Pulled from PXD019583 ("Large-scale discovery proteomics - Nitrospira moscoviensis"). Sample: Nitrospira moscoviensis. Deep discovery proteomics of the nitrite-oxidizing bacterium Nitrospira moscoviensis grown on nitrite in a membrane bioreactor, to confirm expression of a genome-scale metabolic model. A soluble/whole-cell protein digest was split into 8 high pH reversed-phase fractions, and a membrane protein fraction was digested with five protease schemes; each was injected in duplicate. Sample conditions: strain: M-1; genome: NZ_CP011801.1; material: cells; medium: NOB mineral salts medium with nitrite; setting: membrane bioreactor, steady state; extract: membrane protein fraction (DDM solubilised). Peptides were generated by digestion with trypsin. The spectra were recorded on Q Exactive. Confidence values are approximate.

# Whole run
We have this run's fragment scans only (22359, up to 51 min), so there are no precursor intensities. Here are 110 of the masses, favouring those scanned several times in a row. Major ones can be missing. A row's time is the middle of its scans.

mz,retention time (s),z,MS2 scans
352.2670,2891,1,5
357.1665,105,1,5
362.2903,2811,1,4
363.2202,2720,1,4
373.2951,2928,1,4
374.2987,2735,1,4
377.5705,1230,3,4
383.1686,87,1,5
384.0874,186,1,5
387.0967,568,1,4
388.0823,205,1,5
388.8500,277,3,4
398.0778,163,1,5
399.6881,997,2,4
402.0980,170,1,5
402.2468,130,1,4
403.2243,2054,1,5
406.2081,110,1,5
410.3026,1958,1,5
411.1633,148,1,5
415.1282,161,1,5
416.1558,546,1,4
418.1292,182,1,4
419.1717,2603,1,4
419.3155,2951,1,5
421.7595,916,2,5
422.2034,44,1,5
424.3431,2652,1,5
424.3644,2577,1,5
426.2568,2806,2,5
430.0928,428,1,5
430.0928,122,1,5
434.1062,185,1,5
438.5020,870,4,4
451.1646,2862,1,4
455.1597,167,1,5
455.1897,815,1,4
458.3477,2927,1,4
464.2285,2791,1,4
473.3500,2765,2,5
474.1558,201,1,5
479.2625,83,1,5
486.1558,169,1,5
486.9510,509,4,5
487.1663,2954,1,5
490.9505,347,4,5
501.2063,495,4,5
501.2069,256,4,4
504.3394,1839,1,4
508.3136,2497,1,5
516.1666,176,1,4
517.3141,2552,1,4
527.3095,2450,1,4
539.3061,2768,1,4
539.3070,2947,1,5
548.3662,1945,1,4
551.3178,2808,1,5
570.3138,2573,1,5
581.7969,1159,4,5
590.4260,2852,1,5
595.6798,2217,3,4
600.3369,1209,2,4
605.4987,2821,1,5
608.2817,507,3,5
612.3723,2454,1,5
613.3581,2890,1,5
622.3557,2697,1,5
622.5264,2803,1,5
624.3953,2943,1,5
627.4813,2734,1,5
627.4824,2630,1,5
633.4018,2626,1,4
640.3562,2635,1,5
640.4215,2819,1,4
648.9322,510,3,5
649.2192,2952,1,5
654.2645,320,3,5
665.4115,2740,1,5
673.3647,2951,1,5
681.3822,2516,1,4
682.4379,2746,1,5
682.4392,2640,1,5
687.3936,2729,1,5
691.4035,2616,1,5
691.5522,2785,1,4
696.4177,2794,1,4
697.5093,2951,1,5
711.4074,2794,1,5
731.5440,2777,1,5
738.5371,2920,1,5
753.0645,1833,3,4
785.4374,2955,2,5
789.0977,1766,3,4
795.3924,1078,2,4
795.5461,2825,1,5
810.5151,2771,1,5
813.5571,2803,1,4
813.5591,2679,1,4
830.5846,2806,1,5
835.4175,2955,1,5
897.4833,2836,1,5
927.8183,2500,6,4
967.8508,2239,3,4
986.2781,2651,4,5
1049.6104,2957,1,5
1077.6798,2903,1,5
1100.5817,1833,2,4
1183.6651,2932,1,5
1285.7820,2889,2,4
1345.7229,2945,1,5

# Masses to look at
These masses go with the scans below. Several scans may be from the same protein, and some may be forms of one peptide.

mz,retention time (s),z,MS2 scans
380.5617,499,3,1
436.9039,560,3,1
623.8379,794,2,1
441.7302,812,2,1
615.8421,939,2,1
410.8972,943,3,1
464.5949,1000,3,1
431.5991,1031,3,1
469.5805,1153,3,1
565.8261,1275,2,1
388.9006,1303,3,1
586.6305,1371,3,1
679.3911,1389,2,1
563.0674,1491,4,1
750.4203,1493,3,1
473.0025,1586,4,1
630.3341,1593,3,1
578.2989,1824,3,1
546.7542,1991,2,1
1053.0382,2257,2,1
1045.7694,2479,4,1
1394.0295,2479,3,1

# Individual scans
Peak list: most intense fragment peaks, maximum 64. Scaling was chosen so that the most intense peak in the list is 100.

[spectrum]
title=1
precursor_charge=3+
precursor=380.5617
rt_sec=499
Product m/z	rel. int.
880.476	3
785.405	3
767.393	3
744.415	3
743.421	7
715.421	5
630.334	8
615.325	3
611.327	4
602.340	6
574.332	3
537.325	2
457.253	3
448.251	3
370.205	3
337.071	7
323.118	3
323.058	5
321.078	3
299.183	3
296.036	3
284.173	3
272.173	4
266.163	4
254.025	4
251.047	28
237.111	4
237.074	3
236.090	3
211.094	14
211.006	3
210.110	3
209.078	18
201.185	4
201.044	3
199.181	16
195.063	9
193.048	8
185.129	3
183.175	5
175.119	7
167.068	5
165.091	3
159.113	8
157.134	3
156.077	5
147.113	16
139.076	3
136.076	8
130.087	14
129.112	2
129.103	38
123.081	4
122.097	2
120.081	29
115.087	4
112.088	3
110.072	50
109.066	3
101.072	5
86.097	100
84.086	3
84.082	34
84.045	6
Proposed peptide: ILAARPYAHK
Conf.: 90%
Peaks accounted for: 147.11 = y1; 284.17 = y2; 615.33 = y5; 457.25 = y8^2; 129.10 = y1-18; 130.09 = y1-17; 266.16 = y2-18; 199.18 = a2; 299.18 = AAR internal; 84.08 = imm K-17; 86.10 = imm L/I; 110.07 = imm H; 112.09 = imm R-17; 129.11 = imm R; 136.08 = imm Y

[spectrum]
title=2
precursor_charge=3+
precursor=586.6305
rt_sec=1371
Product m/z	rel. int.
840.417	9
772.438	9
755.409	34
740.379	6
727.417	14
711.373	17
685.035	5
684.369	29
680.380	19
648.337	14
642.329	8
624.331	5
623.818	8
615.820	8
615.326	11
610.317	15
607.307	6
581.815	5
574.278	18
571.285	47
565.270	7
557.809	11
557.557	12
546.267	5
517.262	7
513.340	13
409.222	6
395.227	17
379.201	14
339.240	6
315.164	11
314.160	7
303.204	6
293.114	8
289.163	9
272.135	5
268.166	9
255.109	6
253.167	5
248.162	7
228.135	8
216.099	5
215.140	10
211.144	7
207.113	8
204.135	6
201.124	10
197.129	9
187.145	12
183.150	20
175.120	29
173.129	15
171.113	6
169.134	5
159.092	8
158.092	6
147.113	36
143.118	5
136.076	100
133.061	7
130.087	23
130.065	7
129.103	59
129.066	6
Proposed peptide: IRDADIAYETSQFTK
Conf.: 99%
Peaks accounted for: 147.11 = y1; 248.16 = y2; 395.23 = y3; 610.32 = y5; 711.37 = y6; 840.42 = y7; 571.29 = b5; 684.37 = b6; 755.41 = b7; 129.10 = y1-18; 130.09 = y1-17; 253.17 = b2-17; 136.08 = imm Y

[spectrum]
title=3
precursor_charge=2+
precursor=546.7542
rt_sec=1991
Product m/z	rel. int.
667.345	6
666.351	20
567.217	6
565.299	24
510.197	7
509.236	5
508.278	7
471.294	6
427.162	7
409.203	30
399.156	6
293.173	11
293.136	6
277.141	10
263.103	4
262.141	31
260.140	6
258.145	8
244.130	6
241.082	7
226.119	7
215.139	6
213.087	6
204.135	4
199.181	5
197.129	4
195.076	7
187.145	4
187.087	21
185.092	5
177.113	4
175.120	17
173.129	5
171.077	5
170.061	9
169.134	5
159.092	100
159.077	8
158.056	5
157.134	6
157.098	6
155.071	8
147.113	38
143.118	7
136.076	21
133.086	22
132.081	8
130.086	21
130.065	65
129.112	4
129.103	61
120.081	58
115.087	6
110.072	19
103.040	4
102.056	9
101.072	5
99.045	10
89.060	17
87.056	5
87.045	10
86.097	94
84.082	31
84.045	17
Proposed peptide: [-17.0265]-QEWTGVFDK
Conf.: 99%
Peaks accounted for: 147.11 = y1; 262.14 = y2; 508.28 = y4; 565.30 = y5; 666.35 = y6; 241.08 = b2; 427.16 = b3; 129.10 = y1-18; 130.09 = y1-17; 244.13 = y2-18; 510.20 = b4-18; 567.22 = b5-18; 84.05 = a1; 213.09 = a2; 258.15 = TGV internal; 84.08 = imm K-17; 101.07 = imm Q; 102.06 = imm E; 120.08 = imm F; 159.09 = imm W

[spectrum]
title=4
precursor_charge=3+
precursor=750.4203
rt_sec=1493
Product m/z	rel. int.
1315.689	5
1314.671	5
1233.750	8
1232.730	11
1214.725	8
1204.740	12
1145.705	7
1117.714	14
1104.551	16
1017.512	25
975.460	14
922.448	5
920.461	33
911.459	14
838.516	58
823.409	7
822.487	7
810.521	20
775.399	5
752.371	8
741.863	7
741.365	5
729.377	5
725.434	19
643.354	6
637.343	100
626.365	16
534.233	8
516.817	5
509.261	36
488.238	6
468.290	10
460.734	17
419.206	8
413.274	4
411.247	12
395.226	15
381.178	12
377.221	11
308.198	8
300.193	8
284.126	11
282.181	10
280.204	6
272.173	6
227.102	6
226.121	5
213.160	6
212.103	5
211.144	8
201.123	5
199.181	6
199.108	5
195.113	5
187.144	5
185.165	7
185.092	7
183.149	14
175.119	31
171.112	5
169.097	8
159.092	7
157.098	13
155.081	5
Proposed peptide: LNRIEVLPPISPPADPEHVR
Conf.: 99%
Peaks accounted for: 175.12 = y1; 411.25 = y3; 637.34 = y5; 752.37 = y6; 823.41 = y7; 920.46 = y8; 460.73 = y8^2; 1017.51 = y9; 509.26 = y9^2; 1104.55 = y10; 1314.67 = y12; 626.37 = b5; 725.43 = b6; 838.52 = b7; 468.29 = b8^2; 516.82 = b9^2; 1145.71 = b10; 1232.73 = b11; 1214.73 = b11-18; 810.52 = a7; 1117.71 = a10; 1204.74 = a11; 157.10 = SP-28 internal; 169.10 = PA internal; 183.15 = LP-28 internal; 185.09 = SP internal; 185.17 = VL-28 internal; 195.11 = PP internal; 199.11 = PE-28 internal; 201.12 = IS internal; 211.14 = LP internal; 213.16 = VL internal; 227.10 = PE internal; 284.13 = PAD internal; 308.20 = LPP internal; 381.18 = PPAD internal

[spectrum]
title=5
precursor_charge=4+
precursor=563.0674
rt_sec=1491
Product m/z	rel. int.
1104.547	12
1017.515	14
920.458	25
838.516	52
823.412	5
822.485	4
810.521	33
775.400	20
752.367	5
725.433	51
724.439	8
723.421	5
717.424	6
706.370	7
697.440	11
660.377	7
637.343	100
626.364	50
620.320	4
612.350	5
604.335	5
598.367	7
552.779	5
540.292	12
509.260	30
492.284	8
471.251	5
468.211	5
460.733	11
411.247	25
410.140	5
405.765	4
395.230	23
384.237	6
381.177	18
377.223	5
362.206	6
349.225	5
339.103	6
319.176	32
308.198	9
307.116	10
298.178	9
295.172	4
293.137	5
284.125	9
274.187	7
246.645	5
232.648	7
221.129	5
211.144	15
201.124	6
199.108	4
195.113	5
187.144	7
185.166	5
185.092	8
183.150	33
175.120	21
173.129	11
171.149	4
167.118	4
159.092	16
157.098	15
The same neutral mass as scan 4, in a different charge state and at about the same time. The peaks in common include scan 4's y5, y6, y7, y8, y8^2, y9, y9^2 and y10.
Proposed peptide: LNRIEVLPPISPPADPEHVR
Conf.: 99%
Peaks accounted for: 175.12 = y1; 274.19 = y2; 411.25 = y3; 540.29 = y4; 637.34 = y5; 319.18 = y5^2; 752.37 = y6; 823.41 = y7; 920.46 = y8; 460.73 = y8^2; 1017.52 = y9; 509.26 = y9^2; 1104.55 = y10; 552.78 = y10^2; 706.37 = y13^2; 471.25 = y13^3; 384.24 = b3; 626.36 = b5; 725.43 = b6; 838.52 = b7; 620.32 = y5-17; 598.37 = a5; 697.44 = a6; 810.52 = a7; 157.10 = SP-28 internal; 167.12 = PP-28 internal; 173.13 = IS-28 internal; 183.15 = LP-28 internal; 185.09 = SP internal; 195.11 = PP internal; 201.12 = IS internal; 211.14 = LP internal; 284.13 = PAD internal; 298.18 = PIS internal; 308.20 = LPP internal; 381.18 = PPAD internal; 395.23 = PPIS internal; 492.28 = PPISP internal

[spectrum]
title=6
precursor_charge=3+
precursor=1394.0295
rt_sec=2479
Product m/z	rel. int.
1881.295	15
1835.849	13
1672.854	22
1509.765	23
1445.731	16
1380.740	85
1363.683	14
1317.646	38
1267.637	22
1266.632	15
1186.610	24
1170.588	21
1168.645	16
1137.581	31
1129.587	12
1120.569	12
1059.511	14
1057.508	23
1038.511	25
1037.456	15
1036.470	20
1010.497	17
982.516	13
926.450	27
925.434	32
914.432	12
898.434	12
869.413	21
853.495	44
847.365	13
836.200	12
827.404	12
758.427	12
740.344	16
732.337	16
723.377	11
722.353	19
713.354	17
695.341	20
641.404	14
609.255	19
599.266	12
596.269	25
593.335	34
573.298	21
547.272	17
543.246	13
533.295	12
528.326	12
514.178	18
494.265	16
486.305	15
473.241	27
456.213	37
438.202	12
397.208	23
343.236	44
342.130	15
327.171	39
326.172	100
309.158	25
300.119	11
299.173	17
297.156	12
Proposed peptide: LFPIDPAVEFGMPQTESAVGGSYLYEPDEGDLLNALVPK isolated at M+1
Conf.: 90%
Peaks accounted for: 343.24 = y3; 641.40 = y6; 1168.65 = y11; 1380.74 = y13; 1509.77 = y14; 1672.85 = y15; 853.50 = b8; 982.52 = b9; 1129.59 = b10; 1186.61 = b11; 1317.65 = b12; 1363.68 = y13-17; 1038.51 = y19-17^2; 326.17 = PID internal; 342.13 = EPD internal; 397.21 = IDPA internal; 473.24 = FPID internal; 514.18 = PDEGD internal

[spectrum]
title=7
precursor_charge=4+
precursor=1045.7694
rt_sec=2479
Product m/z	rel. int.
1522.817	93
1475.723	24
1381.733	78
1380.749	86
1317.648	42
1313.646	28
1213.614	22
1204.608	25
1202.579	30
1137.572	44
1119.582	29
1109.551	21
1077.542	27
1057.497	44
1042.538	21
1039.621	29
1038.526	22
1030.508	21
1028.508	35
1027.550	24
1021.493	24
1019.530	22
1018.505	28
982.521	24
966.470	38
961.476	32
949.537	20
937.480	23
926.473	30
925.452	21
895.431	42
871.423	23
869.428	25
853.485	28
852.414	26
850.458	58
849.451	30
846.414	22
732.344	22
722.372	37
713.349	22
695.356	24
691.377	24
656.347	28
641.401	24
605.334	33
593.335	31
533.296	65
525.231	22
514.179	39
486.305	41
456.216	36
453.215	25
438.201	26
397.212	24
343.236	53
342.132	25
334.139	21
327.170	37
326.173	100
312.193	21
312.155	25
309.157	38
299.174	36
Proposed peptide: LFPIDPAVEFGMPQTESAVGGSYLYEPDEGDLLNALVPK isolated at M+1
Conf.: 45%
Other possibilities: LFPIDPAVEFGMPQ[+0.9840]TESAVGGSYLYEPDEGDLLNALVPK, probability 15%
The extra dalton could be deamidation or an isotope peak.
Peaks accounted for under the best match: 343.24 = y3; 641.40 = y6; 1039.62 = y10; 1380.75 = y13; 1018.51 = y18^2; 853.49 = b8; 982.52 = b9; 1317.65 = b12; 966.47 = y17-17^2; 1038.53 = y19-17^2

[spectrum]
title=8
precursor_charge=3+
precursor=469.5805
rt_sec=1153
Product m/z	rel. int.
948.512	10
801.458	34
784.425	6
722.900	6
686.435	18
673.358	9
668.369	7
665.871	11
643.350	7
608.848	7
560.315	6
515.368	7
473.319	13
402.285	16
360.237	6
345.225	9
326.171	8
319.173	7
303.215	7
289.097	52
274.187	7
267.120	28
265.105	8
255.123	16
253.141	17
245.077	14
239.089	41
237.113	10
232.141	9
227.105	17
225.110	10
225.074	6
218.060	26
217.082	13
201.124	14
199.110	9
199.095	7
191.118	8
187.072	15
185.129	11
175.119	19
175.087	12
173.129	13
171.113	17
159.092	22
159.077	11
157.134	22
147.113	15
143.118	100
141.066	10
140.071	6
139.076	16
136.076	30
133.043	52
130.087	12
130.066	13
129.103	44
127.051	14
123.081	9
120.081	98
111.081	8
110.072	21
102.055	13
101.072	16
Proposed peptide: GLC[+57.0215]GAFN[+0.9840]GNIVRK
Conf.: 95%
Peaks accounted for: 147.11 = y1; 303.22 = y2; 402.29 = y3; 515.37 = y4; 686.44 = y6; 801.46 = y7; 171.11 = b2; 129.10 = y1-18; 130.09 = y1-17; 784.43 = y7-17; 143.12 = a2; 289.10 = C[+57.0215]GA internal; 120.08 = imm F; 133.04 = imm C(cam)

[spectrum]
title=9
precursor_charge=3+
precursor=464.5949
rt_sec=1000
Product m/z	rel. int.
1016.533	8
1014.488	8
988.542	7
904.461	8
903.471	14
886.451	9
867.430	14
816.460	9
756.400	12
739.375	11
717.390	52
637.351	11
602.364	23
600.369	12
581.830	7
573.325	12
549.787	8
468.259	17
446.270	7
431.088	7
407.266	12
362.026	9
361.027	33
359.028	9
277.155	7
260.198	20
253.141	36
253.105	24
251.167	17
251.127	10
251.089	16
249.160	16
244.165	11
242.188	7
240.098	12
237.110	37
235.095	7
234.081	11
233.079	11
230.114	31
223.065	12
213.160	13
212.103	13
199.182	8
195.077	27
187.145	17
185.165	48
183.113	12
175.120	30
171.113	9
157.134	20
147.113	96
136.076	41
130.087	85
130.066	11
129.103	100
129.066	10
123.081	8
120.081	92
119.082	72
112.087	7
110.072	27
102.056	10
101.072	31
Proposed peptide: TQQQTRLEFLK
Conf.: 90%
Peaks accounted for: 147.11 = y1; 260.20 = y2; 407.27 = y3; 581.83 = y9^2; 230.11 = b2; 129.10 = y1-18; 130.09 = y1-17; 242.19 = y2-18; 573.33 = y9-17^2; 637.35 = y10-17^2; 212.10 = b2-18; 101.07 = imm Q; 102.06 = imm E; 112.09 = imm R-17; 120.08 = imm F
Another precursor seems to contribute: IVDGVTGLR [z=2] - 175.12 = y1; 213.16 = b2; 446.27 = y4; 602.36 = y6; 717.39 = y7; 816.46 = y8

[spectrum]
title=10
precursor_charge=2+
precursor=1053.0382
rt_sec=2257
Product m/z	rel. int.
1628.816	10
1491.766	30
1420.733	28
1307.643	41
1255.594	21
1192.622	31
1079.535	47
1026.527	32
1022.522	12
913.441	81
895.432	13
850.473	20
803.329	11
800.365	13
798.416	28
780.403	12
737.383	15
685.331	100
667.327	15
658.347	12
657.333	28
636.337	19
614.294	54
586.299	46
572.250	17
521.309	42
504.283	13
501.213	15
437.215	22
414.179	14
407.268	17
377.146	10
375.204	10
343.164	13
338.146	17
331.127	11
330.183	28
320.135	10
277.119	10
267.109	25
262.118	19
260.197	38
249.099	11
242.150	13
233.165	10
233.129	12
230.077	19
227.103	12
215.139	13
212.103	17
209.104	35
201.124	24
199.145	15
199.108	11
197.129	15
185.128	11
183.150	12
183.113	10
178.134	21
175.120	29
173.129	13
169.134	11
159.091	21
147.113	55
Proposed peptide: LSFEHALDIGGDLTDNFIK
Conf.: 99%
Peaks accounted for: 147.11 = y1; 260.20 = y2; 407.27 = y3; 521.31 = y4; 636.34 = y5; 737.38 = y6; 850.47 = y7; 1022.52 = y9; 1079.54 = y10; 1192.62 = y11; 1307.64 = y12; 1420.73 = y13; 1491.77 = y14; 1628.82 = y15; 201.12 = b2; 614.29 = b5; 685.33 = b6; 798.42 = b7; 913.44 = b8; 1026.53 = b9; 1255.59 = b12; 504.28 = y4-17; 183.11 = b2-18; 330.18 = b3-18; 667.33 = b6-18; 780.40 = b7-18; 895.43 = b8-18; 173.13 = a2; 586.30 = a5; 657.33 = a6; 185.13 = AL internal; 197.13 = LT-18 internal; 209.10 = HA internal; 215.14 = LT internal; 230.08 = DN internal; 249.10 = EH-18 internal; 262.12 = NF internal; 267.11 = EH internal; 277.12 = FE internal; 320.14 = EHA-18 internal; 331.13 = TDN internal; 338.15 = EHA internal; 343.16 = DIGG internal; 375.20 = NFI internal; 377.15 = DNF internal; 414.18 = FEH internal; 437.22 = HALD internal; 501.21 = SFEH internal

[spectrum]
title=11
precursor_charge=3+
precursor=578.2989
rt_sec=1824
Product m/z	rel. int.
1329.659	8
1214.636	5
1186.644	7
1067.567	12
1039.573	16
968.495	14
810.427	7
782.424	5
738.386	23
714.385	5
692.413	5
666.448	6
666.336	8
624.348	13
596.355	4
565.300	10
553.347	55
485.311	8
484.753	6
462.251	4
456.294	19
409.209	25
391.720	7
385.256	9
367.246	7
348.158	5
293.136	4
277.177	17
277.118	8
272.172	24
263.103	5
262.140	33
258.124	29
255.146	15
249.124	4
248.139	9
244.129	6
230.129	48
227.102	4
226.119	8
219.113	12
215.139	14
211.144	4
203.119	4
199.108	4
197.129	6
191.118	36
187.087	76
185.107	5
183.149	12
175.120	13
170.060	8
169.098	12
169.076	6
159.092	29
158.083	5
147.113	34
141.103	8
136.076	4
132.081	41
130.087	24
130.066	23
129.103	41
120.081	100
Relative to scan 3, the neutral mass is about 640.38 Da heavier. Recurring here: scan 3's y1, y2 and y5.
Proposed peptide: AWPIRQEWTGVFDK
Conf.: 90%
Peaks accounted for: 147.11 = y1; 262.14 = y2; 409.21 = y3; 565.30 = y5; 738.39 = y12^2; 258.12 = b2; 129.10 = y1-18; 130.09 = y1-17; 244.13 = y2-18; 230.13 = a2; 367.25 = PIR internal; 624.35 = PIRQE internal; 810.43 = PIRQEW internal; 120.08 = imm F; 159.09 = imm W

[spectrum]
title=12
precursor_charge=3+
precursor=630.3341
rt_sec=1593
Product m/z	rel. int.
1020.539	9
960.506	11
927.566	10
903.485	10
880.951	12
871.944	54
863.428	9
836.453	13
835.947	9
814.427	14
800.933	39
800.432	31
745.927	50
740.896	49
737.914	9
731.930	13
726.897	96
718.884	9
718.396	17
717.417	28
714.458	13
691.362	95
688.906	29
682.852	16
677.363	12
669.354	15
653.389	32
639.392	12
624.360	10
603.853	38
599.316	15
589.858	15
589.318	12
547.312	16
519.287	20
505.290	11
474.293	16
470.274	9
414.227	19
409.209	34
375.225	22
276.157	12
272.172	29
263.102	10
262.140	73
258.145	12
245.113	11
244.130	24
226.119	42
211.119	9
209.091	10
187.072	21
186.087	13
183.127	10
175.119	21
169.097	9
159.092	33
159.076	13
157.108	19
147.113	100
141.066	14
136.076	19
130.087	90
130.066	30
Compared with scan 11, the neutral mass is about 156.11 Da heavier. Recurring here: that scan's y1, y2 and y3. Shifted by that mass: scan 11's b2 to 414.23 (b3 here).
Proposed peptide: RAWPIRQEWTGVFDK
Conf.: 99%
Peaks accounted for: 147.11 = y1; 262.14 = y2; 409.21 = y3; 414.23 = b3; 624.36 = b5; 519.29 = b8^2; 691.36 = b11^2; 740.90 = b12^2; 814.43 = b13^2; 871.94 = b14^2; 130.09 = y1-17; 244.13 = y2-18; 245.11 = y2-17; 211.12 = b2-17; 1020.54 = b8-17; 682.85 = b11-17^2; 863.43 = b14-17^2; 141.07 = TG-18 internal; 159.08 = TG internal; 258.15 = TGV internal; 263.10 = FD internal; 159.09 = imm W

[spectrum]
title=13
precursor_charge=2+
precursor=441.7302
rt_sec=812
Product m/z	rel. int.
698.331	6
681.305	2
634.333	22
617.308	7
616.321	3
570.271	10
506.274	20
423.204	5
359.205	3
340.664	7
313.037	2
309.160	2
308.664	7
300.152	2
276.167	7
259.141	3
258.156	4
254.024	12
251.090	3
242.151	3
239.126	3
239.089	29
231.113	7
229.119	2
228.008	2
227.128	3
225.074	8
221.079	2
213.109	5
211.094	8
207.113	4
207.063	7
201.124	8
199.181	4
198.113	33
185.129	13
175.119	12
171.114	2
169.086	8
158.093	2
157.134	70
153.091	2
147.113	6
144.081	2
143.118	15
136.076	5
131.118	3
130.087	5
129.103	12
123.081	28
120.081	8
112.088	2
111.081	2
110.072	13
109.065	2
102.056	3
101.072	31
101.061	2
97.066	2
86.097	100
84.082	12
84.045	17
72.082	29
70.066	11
Proposed peptide: ALQFM[+15.9949]TR
Conf.: 99%
Peaks accounted for: 175.12 = y1; 276.17 = y2; 423.20 = y3; 570.27 = y4; 698.33 = y5; 185.13 = b2; 158.09 = y1-17; 258.16 = y2-18; 259.14 = y2-17; 359.21 = y3-64; 506.27 = y4-64; 634.33 = y5-64; 681.31 = y5-17; 340.66 = y5-18^2; 157.13 = a2; 84.05 = imm Q-17; 86.10 = imm L/I; 101.07 = imm Q; 112.09 = imm R-17; 120.08 = imm F

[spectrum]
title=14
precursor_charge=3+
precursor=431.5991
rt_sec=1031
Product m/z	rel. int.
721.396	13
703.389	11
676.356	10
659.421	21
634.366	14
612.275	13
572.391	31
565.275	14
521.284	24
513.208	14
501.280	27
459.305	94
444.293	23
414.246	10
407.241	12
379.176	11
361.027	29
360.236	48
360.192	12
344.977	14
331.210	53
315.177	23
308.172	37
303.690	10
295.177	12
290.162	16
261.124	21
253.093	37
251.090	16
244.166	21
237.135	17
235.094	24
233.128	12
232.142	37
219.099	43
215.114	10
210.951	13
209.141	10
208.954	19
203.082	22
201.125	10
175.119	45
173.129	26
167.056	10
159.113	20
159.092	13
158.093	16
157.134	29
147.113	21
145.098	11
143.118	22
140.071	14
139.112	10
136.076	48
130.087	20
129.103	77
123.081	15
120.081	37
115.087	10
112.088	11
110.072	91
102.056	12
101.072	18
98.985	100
Proposed peptide: GLHVNLSIVGRK
Conf.: 99%
Peaks accounted for: 147.11 = y1; 360.24 = y3; 459.31 = y4; 572.39 = y5; 659.42 = y6; 308.17 = b3; 407.24 = b4; 521.28 = b5; 634.37 = b6; 721.40 = b7; 129.10 = y1-18; 130.09 = y1-17; 290.16 = b3-18; 703.39 = b7-18; 143.12 = a2; 110.07 = imm H; 112.09 = imm R-17

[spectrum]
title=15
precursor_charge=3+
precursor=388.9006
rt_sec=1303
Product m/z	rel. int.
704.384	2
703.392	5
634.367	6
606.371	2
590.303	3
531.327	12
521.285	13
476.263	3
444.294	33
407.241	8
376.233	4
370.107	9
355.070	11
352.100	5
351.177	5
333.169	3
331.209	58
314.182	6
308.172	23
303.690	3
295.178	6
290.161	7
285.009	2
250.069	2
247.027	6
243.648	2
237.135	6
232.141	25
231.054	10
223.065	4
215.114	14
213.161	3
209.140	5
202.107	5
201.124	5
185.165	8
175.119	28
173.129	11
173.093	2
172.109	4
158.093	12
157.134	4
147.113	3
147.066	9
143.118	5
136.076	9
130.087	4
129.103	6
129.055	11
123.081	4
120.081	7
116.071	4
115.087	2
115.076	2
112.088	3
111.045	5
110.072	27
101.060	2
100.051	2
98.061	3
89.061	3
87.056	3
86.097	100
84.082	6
Against scan 14, the neutral mass is about 128.10 Da lighter. Recurring here: scan 14's b3, b4, b5 and b6. Moved by the same mass: scan 14's y3 to 232.14 (y2 here), y4 to 331.21 (y3 here), y5 to 444.29 (y4 here), y6 to 531.33 (y5 here).
Proposed peptide: GLHVNLSIVGR
Conf.: 99%
Peaks accounted for: 175.12 = y1; 232.14 = y2; 331.21 = y3; 444.29 = y4; 531.33 = y5; 308.17 = b3; 407.24 = b4; 521.29 = b5; 634.37 = b6; 158.09 = y1-17; 215.11 = y2-17; 314.18 = y3-17; 290.16 = b3-18; 703.39 = b7-18; 143.12 = a2; 606.37 = a6; 173.13 = LS-28 internal; 185.17 = IV-28 internal; 201.12 = LS internal; 209.14 = HV-28 internal; 213.16 = IV internal; 237.14 = HV internal; 351.18 = HVN internal; 86.10 = imm L/I; 87.06 = imm N; 110.07 = imm H; 112.09 = imm R-17

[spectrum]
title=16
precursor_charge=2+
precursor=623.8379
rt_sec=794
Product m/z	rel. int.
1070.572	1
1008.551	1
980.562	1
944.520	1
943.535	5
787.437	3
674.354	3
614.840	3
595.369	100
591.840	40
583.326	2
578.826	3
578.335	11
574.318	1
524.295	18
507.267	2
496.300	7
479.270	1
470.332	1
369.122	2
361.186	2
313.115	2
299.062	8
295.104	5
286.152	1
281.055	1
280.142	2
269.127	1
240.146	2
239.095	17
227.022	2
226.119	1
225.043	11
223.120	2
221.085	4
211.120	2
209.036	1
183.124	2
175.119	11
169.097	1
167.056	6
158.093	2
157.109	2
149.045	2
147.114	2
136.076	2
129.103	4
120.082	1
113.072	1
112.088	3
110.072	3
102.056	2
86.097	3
Proposed peptide: M[+15.9949]RGVLGNLSQR
Conf.: 90%
Peaks accounted for: 175.12 = y1; 674.35 = y6; 787.44 = y7; 943.54 = y9; 157.11 = y1-18; 158.09 = y1-17; 286.15 = y2-17; 240.15 = b2-64; 591.84 = precursor-64^2; 614.84 = precursor-18^2; 86.10 = imm L/I; 112.09 = imm R-17

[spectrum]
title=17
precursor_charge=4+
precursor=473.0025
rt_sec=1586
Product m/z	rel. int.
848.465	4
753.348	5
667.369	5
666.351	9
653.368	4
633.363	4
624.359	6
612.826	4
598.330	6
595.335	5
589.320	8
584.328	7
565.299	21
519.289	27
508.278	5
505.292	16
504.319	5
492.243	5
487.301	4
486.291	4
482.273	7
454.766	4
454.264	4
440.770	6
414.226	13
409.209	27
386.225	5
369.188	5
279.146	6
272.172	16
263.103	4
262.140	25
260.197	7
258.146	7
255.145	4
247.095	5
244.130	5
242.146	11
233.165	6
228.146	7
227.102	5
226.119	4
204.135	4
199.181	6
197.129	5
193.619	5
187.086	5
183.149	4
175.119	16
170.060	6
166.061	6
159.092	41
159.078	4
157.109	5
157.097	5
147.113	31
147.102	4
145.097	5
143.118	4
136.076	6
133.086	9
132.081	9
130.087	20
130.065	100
Same neutral mass as scan 12, at another charge and at about the same time. Recurring here: that scan's b3, b5, b8^2, y1, y2 and y3.
Proposed peptide: RAWPIRQEWTGVFDK
Conf.: 99%
Peaks accounted for: 147.11 = y1; 262.14 = y2; 409.21 = y3; 508.28 = y4; 565.30 = y5; 666.35 = y6; 228.15 = b2; 414.23 = b3; 624.36 = b5; 454.77 = b7^2; 519.29 = b8^2; 130.09 = y1-17; 244.13 = y2-18; 258.15 = TGV internal; 159.09 = imm W

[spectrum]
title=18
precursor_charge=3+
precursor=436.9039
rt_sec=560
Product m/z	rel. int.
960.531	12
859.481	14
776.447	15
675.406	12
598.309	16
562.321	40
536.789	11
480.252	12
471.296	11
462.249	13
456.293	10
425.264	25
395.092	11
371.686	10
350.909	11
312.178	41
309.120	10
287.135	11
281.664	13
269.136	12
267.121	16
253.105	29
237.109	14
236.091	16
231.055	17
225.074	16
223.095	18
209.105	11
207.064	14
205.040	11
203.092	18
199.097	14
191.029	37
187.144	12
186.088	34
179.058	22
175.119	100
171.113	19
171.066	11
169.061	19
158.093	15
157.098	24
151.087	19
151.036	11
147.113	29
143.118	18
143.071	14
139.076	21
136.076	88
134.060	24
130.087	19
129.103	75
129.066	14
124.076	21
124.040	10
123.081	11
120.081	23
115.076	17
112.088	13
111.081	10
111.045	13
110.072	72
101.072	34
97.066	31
Proposed peptide: VGQTM[+15.9949]TLHIHR
Conf.: 90%
Peaks accounted for: 175.12 = y1; 312.18 = y2; 425.26 = y3; 562.32 = y4; 281.66 = y4^2; 675.41 = y5; 776.45 = y6; 462.25 = y7^2; 157.10 = b2; 158.09 = y1-17; 129.10 = a2; 287.14 = GQT internal; 101.07 = imm Q; 110.07 = imm H; 112.09 = imm R-17

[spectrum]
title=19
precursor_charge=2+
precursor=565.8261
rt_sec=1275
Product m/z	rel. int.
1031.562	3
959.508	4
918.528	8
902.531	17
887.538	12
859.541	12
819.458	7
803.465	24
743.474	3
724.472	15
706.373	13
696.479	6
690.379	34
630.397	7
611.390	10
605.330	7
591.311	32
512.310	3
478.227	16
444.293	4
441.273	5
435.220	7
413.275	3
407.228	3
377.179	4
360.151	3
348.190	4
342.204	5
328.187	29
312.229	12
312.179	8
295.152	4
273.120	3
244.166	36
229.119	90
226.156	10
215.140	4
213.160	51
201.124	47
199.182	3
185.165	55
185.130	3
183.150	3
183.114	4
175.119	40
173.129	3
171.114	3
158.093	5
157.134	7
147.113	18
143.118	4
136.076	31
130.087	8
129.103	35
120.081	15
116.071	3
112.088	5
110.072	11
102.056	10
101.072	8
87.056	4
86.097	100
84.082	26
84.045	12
Proposed peptide: VEVLVITSDR
Conf.: 99%
Peaks accounted for: 175.12 = y1; 377.18 = y3; 478.23 = y4; 591.31 = y5; 690.38 = y6; 803.47 = y7; 902.53 = y8; 229.12 = b2; 328.19 = b3; 441.27 = b4; 158.09 = y1-17; 273.12 = y2-17; 360.15 = y3-17; 201.12 = a2; 413.28 = a4; 185.17 = VL-28 internal; 213.16 = VL internal; 215.14 = IT internal; 312.23 = VLV internal; 342.20 = EVL internal; 84.05 = imm E-18; 86.10 = imm L/I; 102.06 = imm E; 112.09 = imm R-17
Another precursor seems to contribute: RIEIVLYPK [z=2] - 147.11 = y1; 244.17 = y2; 407.23 = y3; 611.39 = b5; 724.47 = b6; 887.54 = b7

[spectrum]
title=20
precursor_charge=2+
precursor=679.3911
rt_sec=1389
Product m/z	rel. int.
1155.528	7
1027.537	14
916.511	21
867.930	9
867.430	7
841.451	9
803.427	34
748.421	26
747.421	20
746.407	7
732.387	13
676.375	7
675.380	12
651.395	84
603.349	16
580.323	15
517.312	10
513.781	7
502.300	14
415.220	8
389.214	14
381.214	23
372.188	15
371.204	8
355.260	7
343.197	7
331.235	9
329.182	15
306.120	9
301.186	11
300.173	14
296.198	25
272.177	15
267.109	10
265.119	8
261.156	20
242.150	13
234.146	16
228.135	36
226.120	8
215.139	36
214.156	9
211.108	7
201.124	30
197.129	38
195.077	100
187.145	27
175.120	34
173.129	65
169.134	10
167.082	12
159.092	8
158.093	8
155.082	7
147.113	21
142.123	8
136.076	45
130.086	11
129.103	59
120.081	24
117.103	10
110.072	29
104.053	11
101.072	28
Proposed peptide: LTVQIAETLQNK
Conf.: 99%
Peaks accounted for: 147.11 = y1; 261.16 = y2; 389.21 = y3; 502.30 = y4; 603.35 = y5; 732.39 = y6; 803.43 = y7; 916.51 = y8; 215.14 = b2; 129.10 = y1-18; 130.09 = y1-17; 371.20 = y3-18; 372.19 = y3-17; 1027.54 = y9-17; 513.78 = y9-18^2; 197.13 = b2-18; 296.20 = b3-18; 187.15 = a2; 329.18 = TVQ internal; 343.20 = TLQ internal; 415.22 = IAET internal; 101.07 = imm Q

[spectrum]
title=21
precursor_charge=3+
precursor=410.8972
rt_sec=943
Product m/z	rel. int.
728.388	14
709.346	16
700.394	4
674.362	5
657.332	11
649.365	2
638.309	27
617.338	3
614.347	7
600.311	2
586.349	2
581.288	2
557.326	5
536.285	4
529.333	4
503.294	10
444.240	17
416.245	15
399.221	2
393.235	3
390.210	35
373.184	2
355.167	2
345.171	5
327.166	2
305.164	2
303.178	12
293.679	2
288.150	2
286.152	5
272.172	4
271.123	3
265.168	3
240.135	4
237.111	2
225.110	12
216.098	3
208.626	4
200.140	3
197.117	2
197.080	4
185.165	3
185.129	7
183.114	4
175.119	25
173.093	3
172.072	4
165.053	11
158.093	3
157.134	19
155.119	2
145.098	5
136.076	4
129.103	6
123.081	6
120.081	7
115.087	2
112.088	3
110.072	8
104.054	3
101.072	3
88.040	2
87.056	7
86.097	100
Proposed peptide: MRGVLGNLSQR
Conf.: 99%
Peaks accounted for: 175.12 = y1; 303.18 = y2; 390.21 = y3; 503.29 = y4; 617.34 = y5; 674.36 = y6; 288.15 = b2; 345.17 = b3; 444.24 = b4; 557.33 = b5; 614.35 = b6; 728.39 = b7; 158.09 = y1-17; 286.15 = y2-17; 373.18 = y3-17; 600.31 = y5-17; 657.33 = y6-17; 271.12 = b2-17; 416.25 = a4; 529.33 = a5; 586.35 = a6; 700.39 = a7; 172.07 = GN internal; 216.10 = SQ internal; 86.10 = imm L/I; 87.06 = imm N; 101.07 = imm Q; 104.05 = imm M; 112.09 = imm R-17

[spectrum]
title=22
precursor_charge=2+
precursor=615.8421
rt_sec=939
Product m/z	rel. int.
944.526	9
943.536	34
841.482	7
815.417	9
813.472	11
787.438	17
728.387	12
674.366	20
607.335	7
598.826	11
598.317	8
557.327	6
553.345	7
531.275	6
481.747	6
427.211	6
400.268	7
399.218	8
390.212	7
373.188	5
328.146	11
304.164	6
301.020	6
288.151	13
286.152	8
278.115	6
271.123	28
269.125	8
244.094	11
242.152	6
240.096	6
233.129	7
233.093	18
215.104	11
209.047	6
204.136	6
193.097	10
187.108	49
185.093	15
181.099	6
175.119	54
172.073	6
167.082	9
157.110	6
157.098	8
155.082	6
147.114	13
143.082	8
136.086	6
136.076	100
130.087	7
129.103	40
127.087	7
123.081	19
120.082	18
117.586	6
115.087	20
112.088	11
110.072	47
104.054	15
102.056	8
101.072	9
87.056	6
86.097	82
Same neutral mass as scan 21, in a different charge state and at about the same time. The peaks in common include scan 21's b2, b5, b7, y1, y3 and y6.
Proposed peptide: MRGVLGNLSQR
Conf.: 99%
Peaks accounted for: 175.12 = y1; 390.21 = y3; 674.37 = y6; 787.44 = y7; 943.54 = y9; 288.15 = b2; 557.33 = b5; 728.39 = b7; 841.48 = b8; 157.11 = y1-18; 286.15 = y2-17; 373.19 = y3-17; 271.12 = b2-17; 328.15 = b3-17; 427.21 = b4-17; 607.34 = precursor-17^2; 86.10 = imm L/I; 87.06 = imm N; 101.07 = imm Q; 104.05 = imm M; 112.09 = imm R-17

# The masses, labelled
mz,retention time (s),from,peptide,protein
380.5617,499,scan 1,ILAARPYAHK,atpG
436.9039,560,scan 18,VGQTM[+15.9949]TLHIHR,DUF5666 domain-containing protein (A0A0K2GJD1)
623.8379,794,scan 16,M[+15.9949]RGVLGNLSQR,atpG
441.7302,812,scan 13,ALQFM[+15.9949]TR,folE
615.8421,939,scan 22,MRGVLGNLSQR,atpG
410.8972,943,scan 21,MRGVLGNLSQR,atpG
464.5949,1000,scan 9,TQQQTRLEFLK,folE
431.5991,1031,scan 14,GLHVNLSIVGRK,atpG
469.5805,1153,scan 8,GLC[+57.0215]GAFN[+0.9840]GNIVRK,atpG
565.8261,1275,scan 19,VEVLVITSDR,atpG
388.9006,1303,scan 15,GLHVNLSIVGR,atpG
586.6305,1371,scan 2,IRDADIAYETSQFTK,fliC
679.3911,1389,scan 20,LTVQIAETLQNK,folE
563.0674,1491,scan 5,LNRIEVLPPISPPADPEHVR,folE
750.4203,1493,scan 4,LNRIEVLPPISPPADPEHVR,folE
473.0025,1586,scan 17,RAWPIRQEWTGVFDK,atpG
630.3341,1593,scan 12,RAWPIRQEWTGVFDK,atpG
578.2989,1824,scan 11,AWPIRQEWTGVFDK,atpG
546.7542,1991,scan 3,[-17.0265]-QEWTGVFDK,atpG
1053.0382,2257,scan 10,LSFEHALDIGGDLTDNFIK,atpG
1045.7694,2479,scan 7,LFPIDPAVEFGMPQTESAVGGSYLYEPDEGDLLNALVPK isolated at M+1 (only a guess),"atpG, if the peptide is right"
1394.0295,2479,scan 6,LFPIDPAVEFGMPQTESAVGGSYLYEPDEGDLLNALVPK isolated at M+1,atpG

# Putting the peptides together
- Scans 1, 3, 6, 8, 10, 11, 12, 14, 15, 16, 17, 19, 21 and 22: 11 peptides of ATP synthase gamma chain (atpG, A0A0K2G6Y5). These scans cover residues 39-59, 76-98, 110-121, 129-162 and 188-226 of its 292 residues. Scan 7 may belong here too.
- Scans 4, 5, 9, 13 and 20: 4 peptides of GTP cyclohydrolase 1 (folE, A0A0K2GHX1). These scans cover residues 12-31, 60-66, 144-155 and 195-205 of its 216 residues.